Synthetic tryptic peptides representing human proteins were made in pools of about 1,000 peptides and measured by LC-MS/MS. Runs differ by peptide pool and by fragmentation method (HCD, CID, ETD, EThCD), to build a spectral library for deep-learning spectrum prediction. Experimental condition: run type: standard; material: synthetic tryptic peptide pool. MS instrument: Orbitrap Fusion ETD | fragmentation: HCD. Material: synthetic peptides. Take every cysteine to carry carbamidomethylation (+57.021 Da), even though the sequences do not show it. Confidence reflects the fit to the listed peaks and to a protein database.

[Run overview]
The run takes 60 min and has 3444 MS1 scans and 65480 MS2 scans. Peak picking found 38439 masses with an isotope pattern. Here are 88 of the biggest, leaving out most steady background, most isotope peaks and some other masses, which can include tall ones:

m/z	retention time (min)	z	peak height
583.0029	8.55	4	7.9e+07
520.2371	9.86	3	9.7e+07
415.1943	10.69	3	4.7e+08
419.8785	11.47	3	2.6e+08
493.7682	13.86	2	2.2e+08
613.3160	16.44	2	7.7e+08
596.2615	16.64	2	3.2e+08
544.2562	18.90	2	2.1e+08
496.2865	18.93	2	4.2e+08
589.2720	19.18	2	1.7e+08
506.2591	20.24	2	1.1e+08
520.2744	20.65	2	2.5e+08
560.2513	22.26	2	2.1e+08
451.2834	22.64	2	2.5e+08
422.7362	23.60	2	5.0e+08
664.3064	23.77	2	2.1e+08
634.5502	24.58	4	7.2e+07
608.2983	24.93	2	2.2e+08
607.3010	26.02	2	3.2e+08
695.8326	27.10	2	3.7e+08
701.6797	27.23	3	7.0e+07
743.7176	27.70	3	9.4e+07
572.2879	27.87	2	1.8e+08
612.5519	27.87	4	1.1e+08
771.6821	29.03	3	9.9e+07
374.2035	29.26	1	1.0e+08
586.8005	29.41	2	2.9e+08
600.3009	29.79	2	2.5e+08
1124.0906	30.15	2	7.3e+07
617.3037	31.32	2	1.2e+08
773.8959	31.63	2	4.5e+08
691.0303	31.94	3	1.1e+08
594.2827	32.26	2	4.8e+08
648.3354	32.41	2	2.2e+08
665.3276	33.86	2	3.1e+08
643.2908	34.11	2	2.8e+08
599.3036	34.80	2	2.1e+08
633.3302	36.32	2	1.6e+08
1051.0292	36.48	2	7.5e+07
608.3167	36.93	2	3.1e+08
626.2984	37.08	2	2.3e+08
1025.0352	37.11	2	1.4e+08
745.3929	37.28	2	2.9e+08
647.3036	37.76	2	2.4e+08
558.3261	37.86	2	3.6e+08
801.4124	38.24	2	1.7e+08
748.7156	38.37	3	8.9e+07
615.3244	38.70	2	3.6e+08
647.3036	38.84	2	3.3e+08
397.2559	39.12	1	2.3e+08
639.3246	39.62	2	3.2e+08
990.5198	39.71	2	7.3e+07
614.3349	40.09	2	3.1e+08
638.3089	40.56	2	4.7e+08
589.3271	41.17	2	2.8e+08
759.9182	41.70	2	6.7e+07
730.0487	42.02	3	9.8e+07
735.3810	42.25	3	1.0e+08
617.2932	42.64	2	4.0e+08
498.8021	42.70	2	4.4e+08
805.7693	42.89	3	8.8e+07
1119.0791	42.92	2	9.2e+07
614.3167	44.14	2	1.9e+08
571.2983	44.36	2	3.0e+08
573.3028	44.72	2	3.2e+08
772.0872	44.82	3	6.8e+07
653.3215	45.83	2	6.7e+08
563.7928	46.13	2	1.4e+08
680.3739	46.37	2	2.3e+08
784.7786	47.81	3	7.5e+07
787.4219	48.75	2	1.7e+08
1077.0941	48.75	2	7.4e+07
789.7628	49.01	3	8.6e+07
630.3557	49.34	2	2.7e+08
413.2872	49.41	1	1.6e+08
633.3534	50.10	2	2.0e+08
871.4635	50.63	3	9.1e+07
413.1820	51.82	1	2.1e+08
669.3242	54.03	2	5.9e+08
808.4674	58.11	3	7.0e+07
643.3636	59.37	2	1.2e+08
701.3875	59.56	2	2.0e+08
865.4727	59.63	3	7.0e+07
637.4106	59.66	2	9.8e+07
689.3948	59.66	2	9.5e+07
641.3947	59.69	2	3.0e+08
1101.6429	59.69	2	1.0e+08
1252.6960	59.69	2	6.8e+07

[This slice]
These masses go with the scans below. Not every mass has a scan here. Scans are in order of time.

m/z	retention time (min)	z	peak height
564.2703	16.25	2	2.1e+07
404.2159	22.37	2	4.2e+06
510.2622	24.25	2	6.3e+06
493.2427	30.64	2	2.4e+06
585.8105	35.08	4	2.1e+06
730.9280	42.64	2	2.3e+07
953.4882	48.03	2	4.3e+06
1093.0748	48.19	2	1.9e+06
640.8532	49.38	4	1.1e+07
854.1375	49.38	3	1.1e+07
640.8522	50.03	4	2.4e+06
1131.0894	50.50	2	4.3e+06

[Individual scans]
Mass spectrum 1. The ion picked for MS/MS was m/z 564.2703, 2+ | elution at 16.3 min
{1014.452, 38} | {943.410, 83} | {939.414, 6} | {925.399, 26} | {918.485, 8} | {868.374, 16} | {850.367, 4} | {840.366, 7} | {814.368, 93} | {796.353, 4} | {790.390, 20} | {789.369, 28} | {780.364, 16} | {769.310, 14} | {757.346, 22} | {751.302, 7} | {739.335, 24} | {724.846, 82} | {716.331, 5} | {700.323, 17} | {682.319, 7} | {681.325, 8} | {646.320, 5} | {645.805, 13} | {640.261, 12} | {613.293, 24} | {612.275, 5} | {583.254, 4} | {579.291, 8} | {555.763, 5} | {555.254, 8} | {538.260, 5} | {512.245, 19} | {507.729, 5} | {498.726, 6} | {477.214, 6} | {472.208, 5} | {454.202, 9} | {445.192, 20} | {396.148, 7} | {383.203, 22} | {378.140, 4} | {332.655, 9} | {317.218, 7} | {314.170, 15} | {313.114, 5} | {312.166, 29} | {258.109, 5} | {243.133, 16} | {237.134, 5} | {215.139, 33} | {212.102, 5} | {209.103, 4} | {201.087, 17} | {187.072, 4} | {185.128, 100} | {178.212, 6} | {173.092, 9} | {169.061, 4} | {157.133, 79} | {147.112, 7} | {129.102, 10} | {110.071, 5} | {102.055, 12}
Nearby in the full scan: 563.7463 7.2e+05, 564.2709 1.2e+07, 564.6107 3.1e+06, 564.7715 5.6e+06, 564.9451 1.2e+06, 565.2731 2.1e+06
Shortlist:
#1 LAEGGSTEAHVG, 99%
Fragment matches:
mz,ion
312.166,y3
383.203,y4
512.245,y5
613.293,y6
700.323,y7
757.346,y8
814.368,y9
943.410,y10
472.208,y10²⁺
1014.452,y11
507.729,y11²⁺
185.128,b2
314.170,b3
477.214,b10²⁺
682.319,y7-H2O
739.335,y8-H2O
796.353,y9-H2O
925.399,y10-H2O
498.726,y11-H2O²⁺
157.133,a2
169.061,internal-EG-H2O
173.092,internal-AE-CO
187.072,internal-EG
201.087,internal-AE
209.103,internal-AH
237.134,internal-HV
258.109,internal-AEG
102.055,immonium E
110.071,immonium H

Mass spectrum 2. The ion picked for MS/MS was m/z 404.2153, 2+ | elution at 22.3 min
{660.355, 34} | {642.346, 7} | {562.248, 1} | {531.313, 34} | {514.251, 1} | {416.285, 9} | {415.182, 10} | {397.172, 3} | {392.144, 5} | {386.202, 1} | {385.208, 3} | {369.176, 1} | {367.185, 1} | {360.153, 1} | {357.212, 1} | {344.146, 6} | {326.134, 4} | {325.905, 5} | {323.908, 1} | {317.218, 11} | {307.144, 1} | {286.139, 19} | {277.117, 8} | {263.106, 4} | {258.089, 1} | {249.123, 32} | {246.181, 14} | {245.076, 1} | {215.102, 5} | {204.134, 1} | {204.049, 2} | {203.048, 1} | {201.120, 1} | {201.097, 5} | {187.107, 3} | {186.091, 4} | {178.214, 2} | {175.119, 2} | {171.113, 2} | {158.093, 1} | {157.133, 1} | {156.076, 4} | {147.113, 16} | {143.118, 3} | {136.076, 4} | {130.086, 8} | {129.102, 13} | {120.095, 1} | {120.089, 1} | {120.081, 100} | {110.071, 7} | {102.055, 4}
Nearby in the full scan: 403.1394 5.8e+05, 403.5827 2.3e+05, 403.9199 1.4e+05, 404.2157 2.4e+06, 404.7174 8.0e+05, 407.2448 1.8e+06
Shortlist:
#1 FEDVAVK, 99%
Fragment matches:
mz,ion
147.113,y1
246.181,y2
317.218,y3
416.285,y4
531.313,y5
660.355,y6
277.117,b2
392.144,b3
562.248,b5
129.102,y1-H2O
130.086,y1-NH3
642.346,y6-H2O
249.123,a2
143.118,internal-VA-CO
171.113,internal-VA
187.107,internal-DV-CO
215.102,internal-DV
245.076,internal-ED
286.139,internal-DVA
326.134,internal-EDV-H2O
344.146,internal-EDV
385.208,internal-DVAV
415.182,internal-EDVA
102.055,immonium E
120.081,immonium F

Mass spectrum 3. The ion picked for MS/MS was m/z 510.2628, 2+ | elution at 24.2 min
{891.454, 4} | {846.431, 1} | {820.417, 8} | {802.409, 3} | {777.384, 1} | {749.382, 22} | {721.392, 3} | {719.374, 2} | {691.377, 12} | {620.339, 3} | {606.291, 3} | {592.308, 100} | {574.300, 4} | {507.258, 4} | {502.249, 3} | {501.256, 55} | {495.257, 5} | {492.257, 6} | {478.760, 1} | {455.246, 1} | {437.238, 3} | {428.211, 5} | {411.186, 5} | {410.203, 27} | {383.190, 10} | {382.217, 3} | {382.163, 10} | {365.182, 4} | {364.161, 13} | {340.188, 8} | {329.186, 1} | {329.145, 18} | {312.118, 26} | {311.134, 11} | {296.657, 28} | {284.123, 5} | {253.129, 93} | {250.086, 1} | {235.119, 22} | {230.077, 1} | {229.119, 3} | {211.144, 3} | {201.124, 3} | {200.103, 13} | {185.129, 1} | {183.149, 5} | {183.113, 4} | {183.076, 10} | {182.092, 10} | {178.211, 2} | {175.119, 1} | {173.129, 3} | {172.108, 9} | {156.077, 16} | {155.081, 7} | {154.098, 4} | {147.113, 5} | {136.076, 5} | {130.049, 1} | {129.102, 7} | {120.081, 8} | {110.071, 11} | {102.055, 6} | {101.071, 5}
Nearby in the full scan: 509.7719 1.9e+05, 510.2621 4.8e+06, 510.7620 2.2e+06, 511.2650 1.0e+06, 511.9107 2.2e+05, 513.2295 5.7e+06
Shortlist:
#1 QAEVPIEPH, 99%
Fragment matches:
mz,ion
156.077,y1
253.129,y2
495.257,y4
592.308,y5
296.657,y5²⁺
691.377,y6
820.417,y7
891.454,y8
200.103,b2
329.145,b3
428.211,b4
235.119,y2-H2O
364.161,y3-H2O
574.300,y5-H2O
802.409,y7-H2O
182.092,b2-H2O
183.076,b2-NH3
311.134,b3-H2O
312.118,b3-NH3
410.203,b4-H2O
411.186,b4-NH3
507.258,b5-H2O
620.339,b6-H2O
749.382,b7-H2O
846.431,b8-H2O
101.071,a1
172.108,a2
501.256,parent-H2O²⁺
183.149,internal-PI-CO
201.124,internal-EV-CO
211.144,internal-PI
229.119,internal-EV
340.188,internal-PIE
437.238,internal-PIEP
102.055,immonium E
110.071,immonium H

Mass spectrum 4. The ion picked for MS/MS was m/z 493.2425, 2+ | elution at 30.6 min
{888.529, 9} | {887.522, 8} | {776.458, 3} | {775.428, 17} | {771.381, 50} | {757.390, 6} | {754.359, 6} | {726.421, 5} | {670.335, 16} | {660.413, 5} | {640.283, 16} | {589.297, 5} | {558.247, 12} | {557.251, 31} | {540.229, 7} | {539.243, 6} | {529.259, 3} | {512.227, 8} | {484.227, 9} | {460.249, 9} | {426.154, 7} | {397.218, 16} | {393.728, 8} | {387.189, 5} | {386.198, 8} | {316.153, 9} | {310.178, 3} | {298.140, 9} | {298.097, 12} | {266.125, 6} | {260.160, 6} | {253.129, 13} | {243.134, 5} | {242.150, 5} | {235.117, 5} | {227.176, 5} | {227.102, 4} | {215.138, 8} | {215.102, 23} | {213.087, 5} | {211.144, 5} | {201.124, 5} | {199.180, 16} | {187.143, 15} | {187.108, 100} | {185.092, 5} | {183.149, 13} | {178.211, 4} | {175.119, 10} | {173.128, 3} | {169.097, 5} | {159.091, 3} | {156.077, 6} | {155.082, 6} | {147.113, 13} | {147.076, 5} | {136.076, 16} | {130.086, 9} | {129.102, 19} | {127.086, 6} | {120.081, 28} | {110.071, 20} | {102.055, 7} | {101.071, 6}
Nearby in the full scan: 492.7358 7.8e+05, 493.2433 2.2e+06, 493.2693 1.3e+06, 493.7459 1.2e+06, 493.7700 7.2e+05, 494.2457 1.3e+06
Shortlist:
#1 DVTLCHQL, 99%
Fragment matches:
mz,ion
260.160,y2
397.218,y3
557.251,y4
670.335,y5
771.381,y6
386.198,y6²⁺
215.102,b2
316.153,b3
242.150,y2-H2O
243.134,y2-NH3
539.243,y4-H2O
540.229,y4-NH3
754.359,y6-NH3
298.140,b3-H2O
187.108,a2
173.128,internal-VT-CO
187.143,internal-TL-CO
201.124,internal-VT
215.138,internal-TL
266.125,internal-HQ
298.097,internal-CH
426.154,internal-CHQ
512.227,internal-TLCH
101.071,immonium Q
110.071,immonium H
558.247,y4 isotope

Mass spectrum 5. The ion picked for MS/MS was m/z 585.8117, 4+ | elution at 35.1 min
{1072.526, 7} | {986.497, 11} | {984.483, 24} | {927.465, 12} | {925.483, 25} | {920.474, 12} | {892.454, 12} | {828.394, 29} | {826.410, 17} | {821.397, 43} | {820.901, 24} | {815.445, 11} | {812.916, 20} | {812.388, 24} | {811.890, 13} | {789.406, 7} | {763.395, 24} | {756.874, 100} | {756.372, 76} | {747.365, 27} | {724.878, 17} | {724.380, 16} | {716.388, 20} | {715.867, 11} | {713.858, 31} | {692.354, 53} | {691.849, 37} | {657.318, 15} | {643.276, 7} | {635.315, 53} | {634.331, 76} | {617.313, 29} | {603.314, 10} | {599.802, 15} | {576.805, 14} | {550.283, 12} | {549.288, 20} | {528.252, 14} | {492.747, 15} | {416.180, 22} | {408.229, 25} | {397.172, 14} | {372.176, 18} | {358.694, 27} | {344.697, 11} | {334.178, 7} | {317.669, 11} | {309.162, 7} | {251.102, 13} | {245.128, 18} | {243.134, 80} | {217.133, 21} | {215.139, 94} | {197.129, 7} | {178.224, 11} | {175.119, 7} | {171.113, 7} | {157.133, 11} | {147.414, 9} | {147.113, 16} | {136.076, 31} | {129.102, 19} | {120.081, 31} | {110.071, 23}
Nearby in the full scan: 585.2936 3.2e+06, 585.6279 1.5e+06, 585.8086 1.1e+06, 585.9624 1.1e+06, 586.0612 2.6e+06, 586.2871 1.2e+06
Shortlist:
#1 GTAHIHVVVLDVNDHVPQFSR, 90%
Fragment matches:
mz,ion
175.119,y1
634.331,y5
317.669,y5²⁺
599.802,y10²⁺
657.318,y11²⁺
713.858,y12²⁺
763.395,y13²⁺
812.916,y14²⁺
617.313,b6
309.162,b6²⁺
716.388,b7
358.694,b7²⁺
815.445,b8
408.229,b8²⁺
245.128,y2-NH3
110.071,immonium H
120.081,immonium F

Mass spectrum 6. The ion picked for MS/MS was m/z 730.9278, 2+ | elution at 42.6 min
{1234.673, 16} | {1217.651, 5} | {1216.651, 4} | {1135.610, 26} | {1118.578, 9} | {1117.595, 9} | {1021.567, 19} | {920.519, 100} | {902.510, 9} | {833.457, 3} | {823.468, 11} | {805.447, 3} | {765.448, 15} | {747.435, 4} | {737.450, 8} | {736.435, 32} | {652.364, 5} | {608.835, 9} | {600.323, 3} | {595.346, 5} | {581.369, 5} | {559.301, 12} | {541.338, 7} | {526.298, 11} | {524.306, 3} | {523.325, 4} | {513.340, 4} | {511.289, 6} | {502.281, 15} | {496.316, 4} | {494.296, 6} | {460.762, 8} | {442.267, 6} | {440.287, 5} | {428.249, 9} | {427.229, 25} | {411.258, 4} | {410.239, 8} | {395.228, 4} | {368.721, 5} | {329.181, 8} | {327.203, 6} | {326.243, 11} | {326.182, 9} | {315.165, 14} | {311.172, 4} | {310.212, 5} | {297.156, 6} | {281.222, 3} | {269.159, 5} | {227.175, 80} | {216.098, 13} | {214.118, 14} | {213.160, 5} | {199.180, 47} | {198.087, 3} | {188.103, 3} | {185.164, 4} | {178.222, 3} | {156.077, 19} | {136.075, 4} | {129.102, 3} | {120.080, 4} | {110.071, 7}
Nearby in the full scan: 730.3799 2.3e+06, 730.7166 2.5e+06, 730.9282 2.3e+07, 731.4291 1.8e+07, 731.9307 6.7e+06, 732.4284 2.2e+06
Shortlist:
#1 ILVNTPSPLVTGLH, 99%
Fragment matches:
mz,ion
156.077,y1
269.159,y2
326.182,y3
427.229,y4
526.298,y5
736.435,y7
368.721,y7²⁺
823.468,y8
920.519,y9
460.762,y9²⁺
1021.567,y10
511.289,y10²⁺
1135.610,y11
1234.673,y12
227.175,b2
326.243,b3
440.287,b4
541.338,b5
902.510,y9-H2O
502.281,y10-H2O²⁺
1117.595,y11-H2O
1118.578,y11-NH3
559.301,y11-H2O²⁺
1217.651,y12-NH3
608.835,y12-H2O²⁺
523.325,b5-H2O
524.306,b5-NH3
805.447,b8-NH3
199.180,a2
513.340,a5
185.164,internal-LV-CO
188.103,internal-NT-CO
198.087,internal-NT-H2O
213.160,internal-LV
214.118,internal-VN
216.098,internal-NT
297.156,internal-VNT-H2O
310.212,internal-PLV
315.165,internal-VNT
327.203,internal-LVN
395.228,internal-PSPL
411.258,internal-PLVT
428.249,internal-LVNT
494.296,internal-PSPLV
581.369,internal-PLVTGL
595.346,internal-PSPLVT
110.071,immonium H
737.450,y7 isotope

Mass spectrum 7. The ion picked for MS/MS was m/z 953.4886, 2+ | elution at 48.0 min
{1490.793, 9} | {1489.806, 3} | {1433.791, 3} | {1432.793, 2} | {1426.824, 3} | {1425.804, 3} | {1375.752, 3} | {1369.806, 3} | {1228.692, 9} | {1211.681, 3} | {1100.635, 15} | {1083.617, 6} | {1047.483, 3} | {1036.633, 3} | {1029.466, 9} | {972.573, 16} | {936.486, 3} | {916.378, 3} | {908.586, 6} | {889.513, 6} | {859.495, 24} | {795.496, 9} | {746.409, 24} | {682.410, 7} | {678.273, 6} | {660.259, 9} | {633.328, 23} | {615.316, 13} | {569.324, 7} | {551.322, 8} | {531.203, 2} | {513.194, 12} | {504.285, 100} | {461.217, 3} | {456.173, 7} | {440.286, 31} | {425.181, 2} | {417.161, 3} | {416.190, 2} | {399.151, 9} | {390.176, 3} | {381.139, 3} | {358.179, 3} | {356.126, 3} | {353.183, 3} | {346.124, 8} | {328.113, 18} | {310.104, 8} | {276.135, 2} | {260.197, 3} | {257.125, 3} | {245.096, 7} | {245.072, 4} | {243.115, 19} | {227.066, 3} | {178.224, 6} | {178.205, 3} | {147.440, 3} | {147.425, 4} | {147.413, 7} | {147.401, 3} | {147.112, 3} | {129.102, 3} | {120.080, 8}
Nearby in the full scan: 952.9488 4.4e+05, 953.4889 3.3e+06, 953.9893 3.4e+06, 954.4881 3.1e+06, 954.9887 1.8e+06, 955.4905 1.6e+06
Shortlist:
#1 EDTAGGFQQLLLEPM[+15.9949]LK, 99%
Fragment matches:
mz,ion
147.112,y1
260.197,y2
504.285,y4
633.328,y5
746.409,y6
859.495,y7
972.573,y8
1100.635,y9
1228.692,y10
1375.752,y11
1432.793,y12
1489.806,y13
245.072,b2
346.124,b3
417.161,b4
531.203,b6
678.273,b7
1047.483,b10
129.102,y1-H2O
440.286,y4-CH4SO
569.324,y5-CH4SO
615.316,y5-H2O
682.410,y6-CH4SO
795.496,y7-CH4SO
908.586,y8-CH4SO
1036.633,y9-CH4SO
1083.617,y9-NH3
1211.681,y10-NH3
1425.804,y13-CH4SO
227.066,b2-H2O
328.113,b3-H2O
399.151,b4-H2O
456.173,b5-H2O
513.194,b6-H2O
660.259,b7-H2O
916.378,b9-H2O
1029.466,b10-H2O
245.096,internal-PM[+15.9949]
257.125,internal-QQ
276.135,internal-FQ
358.179,internal-PM[+15.9949]L
390.176,internal-GGFQ
461.217,internal-GFQQ
120.080,immonium F
1426.824,y13-CH4SO isotope
1433.791,y12 isotope

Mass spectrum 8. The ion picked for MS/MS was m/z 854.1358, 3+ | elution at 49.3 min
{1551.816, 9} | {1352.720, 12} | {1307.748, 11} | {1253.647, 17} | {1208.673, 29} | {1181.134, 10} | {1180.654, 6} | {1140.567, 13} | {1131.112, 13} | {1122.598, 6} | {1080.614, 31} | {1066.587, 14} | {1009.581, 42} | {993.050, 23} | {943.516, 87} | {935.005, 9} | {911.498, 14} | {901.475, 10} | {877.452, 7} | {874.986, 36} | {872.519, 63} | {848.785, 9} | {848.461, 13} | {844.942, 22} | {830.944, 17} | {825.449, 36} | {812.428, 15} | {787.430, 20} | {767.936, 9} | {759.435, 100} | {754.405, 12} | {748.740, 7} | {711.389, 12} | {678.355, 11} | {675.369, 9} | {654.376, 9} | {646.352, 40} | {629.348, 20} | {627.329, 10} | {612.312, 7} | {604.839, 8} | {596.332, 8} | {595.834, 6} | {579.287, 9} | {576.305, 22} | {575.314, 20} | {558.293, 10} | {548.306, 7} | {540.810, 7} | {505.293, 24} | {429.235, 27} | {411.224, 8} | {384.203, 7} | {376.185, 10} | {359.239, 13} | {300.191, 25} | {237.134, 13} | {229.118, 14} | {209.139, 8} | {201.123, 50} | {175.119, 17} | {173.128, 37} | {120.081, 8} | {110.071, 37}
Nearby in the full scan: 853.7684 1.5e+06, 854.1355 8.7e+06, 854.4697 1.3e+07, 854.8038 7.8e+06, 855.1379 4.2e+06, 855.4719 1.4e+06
Shortlist:
#1 SLVEFVHVDNLVQAHILASEALR, 99%
Fragment matches:
mz,ion
175.119,y1
359.239,y3
575.314,y5
646.352,y6
759.435,y7
872.519,y8
1009.581,y9
505.293,y9²⁺
1080.614,y10
540.810,y10²⁺
1208.673,y11
604.839,y11²⁺
1307.748,y12
654.376,y12²⁺
767.936,y14²⁺
825.449,y15²⁺
874.986,y16²⁺
943.516,y17²⁺
993.050,y18²⁺
1066.587,y19²⁺
1131.112,y20²⁺
754.405,y20³⁺
787.430,y21³⁺
201.123,b2
300.191,b3
429.235,b4
576.305,b5
675.369,b6
812.428,b7
911.498,b8
1140.567,b10
1253.647,b11
627.329,b11²⁺
1352.720,b12
1551.816,b14
844.942,b15²⁺
901.475,b16²⁺
595.834,y11-H2O²⁺
596.332,y11-NH3²⁺
935.005,y17-NH3²⁺
411.224,b4-H2O
558.293,b5-H2O
173.128,a2
548.306,a5
848.461,parent-NH3³⁺
209.139,internal-VH-CO
229.118,internal-VE
237.134,internal-VH
376.185,internal-VEF
384.203,internal-FVH
110.071,immonium H
120.081,immonium F
848.785,parent-NH3³⁺ isotope

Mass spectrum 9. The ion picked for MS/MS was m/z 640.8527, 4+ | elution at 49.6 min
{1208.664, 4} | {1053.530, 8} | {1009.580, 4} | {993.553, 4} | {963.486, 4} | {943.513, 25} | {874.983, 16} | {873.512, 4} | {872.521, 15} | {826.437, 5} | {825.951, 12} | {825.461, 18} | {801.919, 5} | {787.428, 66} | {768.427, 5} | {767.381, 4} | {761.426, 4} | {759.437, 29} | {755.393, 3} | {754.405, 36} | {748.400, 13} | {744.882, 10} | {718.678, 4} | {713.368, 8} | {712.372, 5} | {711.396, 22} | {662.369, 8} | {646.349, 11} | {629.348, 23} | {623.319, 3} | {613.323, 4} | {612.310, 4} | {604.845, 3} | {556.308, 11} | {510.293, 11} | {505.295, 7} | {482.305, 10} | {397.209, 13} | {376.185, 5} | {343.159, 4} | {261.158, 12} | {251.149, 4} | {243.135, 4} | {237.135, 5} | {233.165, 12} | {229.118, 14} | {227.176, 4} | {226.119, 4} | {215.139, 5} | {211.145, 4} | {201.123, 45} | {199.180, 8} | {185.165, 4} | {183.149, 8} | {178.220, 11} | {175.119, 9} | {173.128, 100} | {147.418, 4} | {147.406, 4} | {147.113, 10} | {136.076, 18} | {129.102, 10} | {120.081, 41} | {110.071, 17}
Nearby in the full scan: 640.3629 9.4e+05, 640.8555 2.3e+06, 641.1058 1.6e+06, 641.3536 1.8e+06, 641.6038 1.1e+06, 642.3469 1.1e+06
Same neutral mass as scan 8, at another charge and at about the same time. Recurring here: scan 8's y9²⁺, y11, y11²⁺, y15²⁺, y16²⁺, y17²⁺, y20³⁺ and y21³⁺.
Shortlist:
#1 SLVEFVHVDNLVQAHILASEALR, 98%
Fragment matches:
mz,ion
175.119,y1
646.349,y6
759.437,y7
872.521,y8
1009.580,y9
505.295,y9²⁺
1208.664,y11
604.845,y11²⁺
825.461,y15²⁺
874.983,y16²⁺
943.513,y17²⁺
629.348,y17³⁺
662.369,y18³⁺
711.396,y19³⁺
754.405,y20³⁺
787.428,y21³⁺
201.123,b2
993.553,b18²⁺
173.128,a2
199.180,internal-IL-CO
227.176,internal-IL
229.118,internal-VE
237.135,internal-VH
251.149,internal-HI
343.159,internal-DNL
376.185,internal-VEF
110.071,immonium H
120.081,immonium F
825.951,y15²⁺ isotope
873.512,y8 isotope

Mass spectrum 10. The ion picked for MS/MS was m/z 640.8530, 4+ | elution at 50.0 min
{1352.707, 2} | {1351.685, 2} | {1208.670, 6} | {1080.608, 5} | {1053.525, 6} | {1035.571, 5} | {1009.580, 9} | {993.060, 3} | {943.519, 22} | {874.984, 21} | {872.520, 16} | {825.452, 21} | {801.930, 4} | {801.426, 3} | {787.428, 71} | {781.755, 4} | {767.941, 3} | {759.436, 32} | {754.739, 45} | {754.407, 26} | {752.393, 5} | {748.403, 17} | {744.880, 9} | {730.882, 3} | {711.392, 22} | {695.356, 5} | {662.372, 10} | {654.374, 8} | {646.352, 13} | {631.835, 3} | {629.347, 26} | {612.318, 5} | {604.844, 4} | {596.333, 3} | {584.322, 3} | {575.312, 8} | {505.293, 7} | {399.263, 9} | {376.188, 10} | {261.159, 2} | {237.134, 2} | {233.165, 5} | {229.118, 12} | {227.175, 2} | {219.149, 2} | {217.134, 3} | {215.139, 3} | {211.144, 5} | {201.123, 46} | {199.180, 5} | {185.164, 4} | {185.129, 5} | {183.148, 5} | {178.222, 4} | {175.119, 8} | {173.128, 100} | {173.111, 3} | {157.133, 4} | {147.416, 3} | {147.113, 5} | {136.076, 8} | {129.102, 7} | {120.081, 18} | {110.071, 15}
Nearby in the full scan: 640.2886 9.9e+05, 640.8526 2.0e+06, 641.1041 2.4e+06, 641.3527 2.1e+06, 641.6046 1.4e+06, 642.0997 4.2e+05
Same precursor as scan 9 and at about the same time. Recurring here: scan 9's y15²⁺, y16²⁺, y17²⁺, y17³⁺, y18³⁺, y19³⁺, y20³⁺ and y21³⁺.
Shortlist:
#1 SLVEFVHVDNLVQAHILASEALR, 99%
Fragment matches:
mz,ion
175.119,y1
575.312,y5
646.352,y6
759.436,y7
872.520,y8
1009.580,y9
505.293,y9²⁺
1080.608,y10
1208.670,y11
604.844,y11²⁺
654.374,y12²⁺
767.941,y14²⁺
825.452,y15²⁺
874.984,y16²⁺
943.519,y17²⁺
629.347,y17³⁺
662.372,y18³⁺
711.392,y19³⁺
754.407,y20³⁺
787.428,y21³⁺
201.123,b2
596.333,y11-NH3²⁺
173.128,a2
157.133,internal-LA-CO
185.129,internal-LA
199.180,internal-IL-CO
227.175,internal-IL
229.118,internal-VE
237.134,internal-VH
376.188,internal-VEF
110.071,immonium H
120.081,immonium F
754.739,y20³⁺ isotope

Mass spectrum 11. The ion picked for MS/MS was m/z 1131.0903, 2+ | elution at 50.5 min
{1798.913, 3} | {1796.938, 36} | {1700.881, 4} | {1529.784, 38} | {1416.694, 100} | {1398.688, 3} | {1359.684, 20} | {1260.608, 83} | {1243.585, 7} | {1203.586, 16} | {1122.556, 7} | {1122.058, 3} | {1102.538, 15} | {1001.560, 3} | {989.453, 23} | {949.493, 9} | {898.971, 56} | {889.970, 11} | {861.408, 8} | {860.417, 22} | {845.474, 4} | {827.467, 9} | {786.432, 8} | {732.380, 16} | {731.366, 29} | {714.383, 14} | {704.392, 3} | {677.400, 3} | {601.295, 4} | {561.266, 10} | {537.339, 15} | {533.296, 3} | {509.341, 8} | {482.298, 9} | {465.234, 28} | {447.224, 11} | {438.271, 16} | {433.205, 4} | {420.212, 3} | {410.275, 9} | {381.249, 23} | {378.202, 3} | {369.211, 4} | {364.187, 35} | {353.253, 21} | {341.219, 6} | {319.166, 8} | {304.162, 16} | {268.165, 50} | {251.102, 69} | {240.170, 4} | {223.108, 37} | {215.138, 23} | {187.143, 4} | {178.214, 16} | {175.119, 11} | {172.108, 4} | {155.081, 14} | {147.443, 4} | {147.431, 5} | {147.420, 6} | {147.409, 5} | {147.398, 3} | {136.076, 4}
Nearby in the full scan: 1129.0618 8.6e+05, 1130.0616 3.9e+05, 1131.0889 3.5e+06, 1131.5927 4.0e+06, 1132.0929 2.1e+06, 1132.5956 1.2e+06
Shortlist:
#1 YLTPGLISGVGTLEEGIQEER, 55%
#2 YLTPGLIGSVGTLEEGIQEER, 15%
These differ by one swap of neighbours.
Fragment matches (first sequence):
mz,ion
175.119,y1
304.162,y2
433.205,y3
561.266,y4
731.366,y6
860.417,y7
989.453,y8
1102.538,y9
1203.586,y10
1260.608,y11
1359.684,y12
1416.694,y13
378.202,b3
845.474,b8
1001.560,b10
1243.585,y11-NH3
1398.688,y13-H2O
827.467,b8-H2O
1122.556,parent-NH3²⁺
268.165,internal-PGL
369.211,internal-LTPG
381.249,internal-PGLI
136.076,immonium Y
732.380,y6 isotope
861.408,y7 isotope

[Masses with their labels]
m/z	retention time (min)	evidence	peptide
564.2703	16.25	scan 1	LAEGGSTEAHVG
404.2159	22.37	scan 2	FEDVAVK
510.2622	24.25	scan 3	QAEVPIEPH
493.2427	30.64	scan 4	DVTLCHQL
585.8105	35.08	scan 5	GTAHIHVVVLDVNDHVPQFSR
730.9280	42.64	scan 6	ILVNTPSPLVTGLH
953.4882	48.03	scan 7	EDTAGGFQQLLLEPM[+15.9949]LK
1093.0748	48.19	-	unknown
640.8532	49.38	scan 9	SLVEFVHVDNLVQAHILASEALR
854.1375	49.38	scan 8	SLVEFVHVDNLVQAHILASEALR
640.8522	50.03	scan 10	SLVEFVHVDNLVQAHILASEALR
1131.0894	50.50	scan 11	YLTPGLISGVGTLEEGIQEER (uncertain)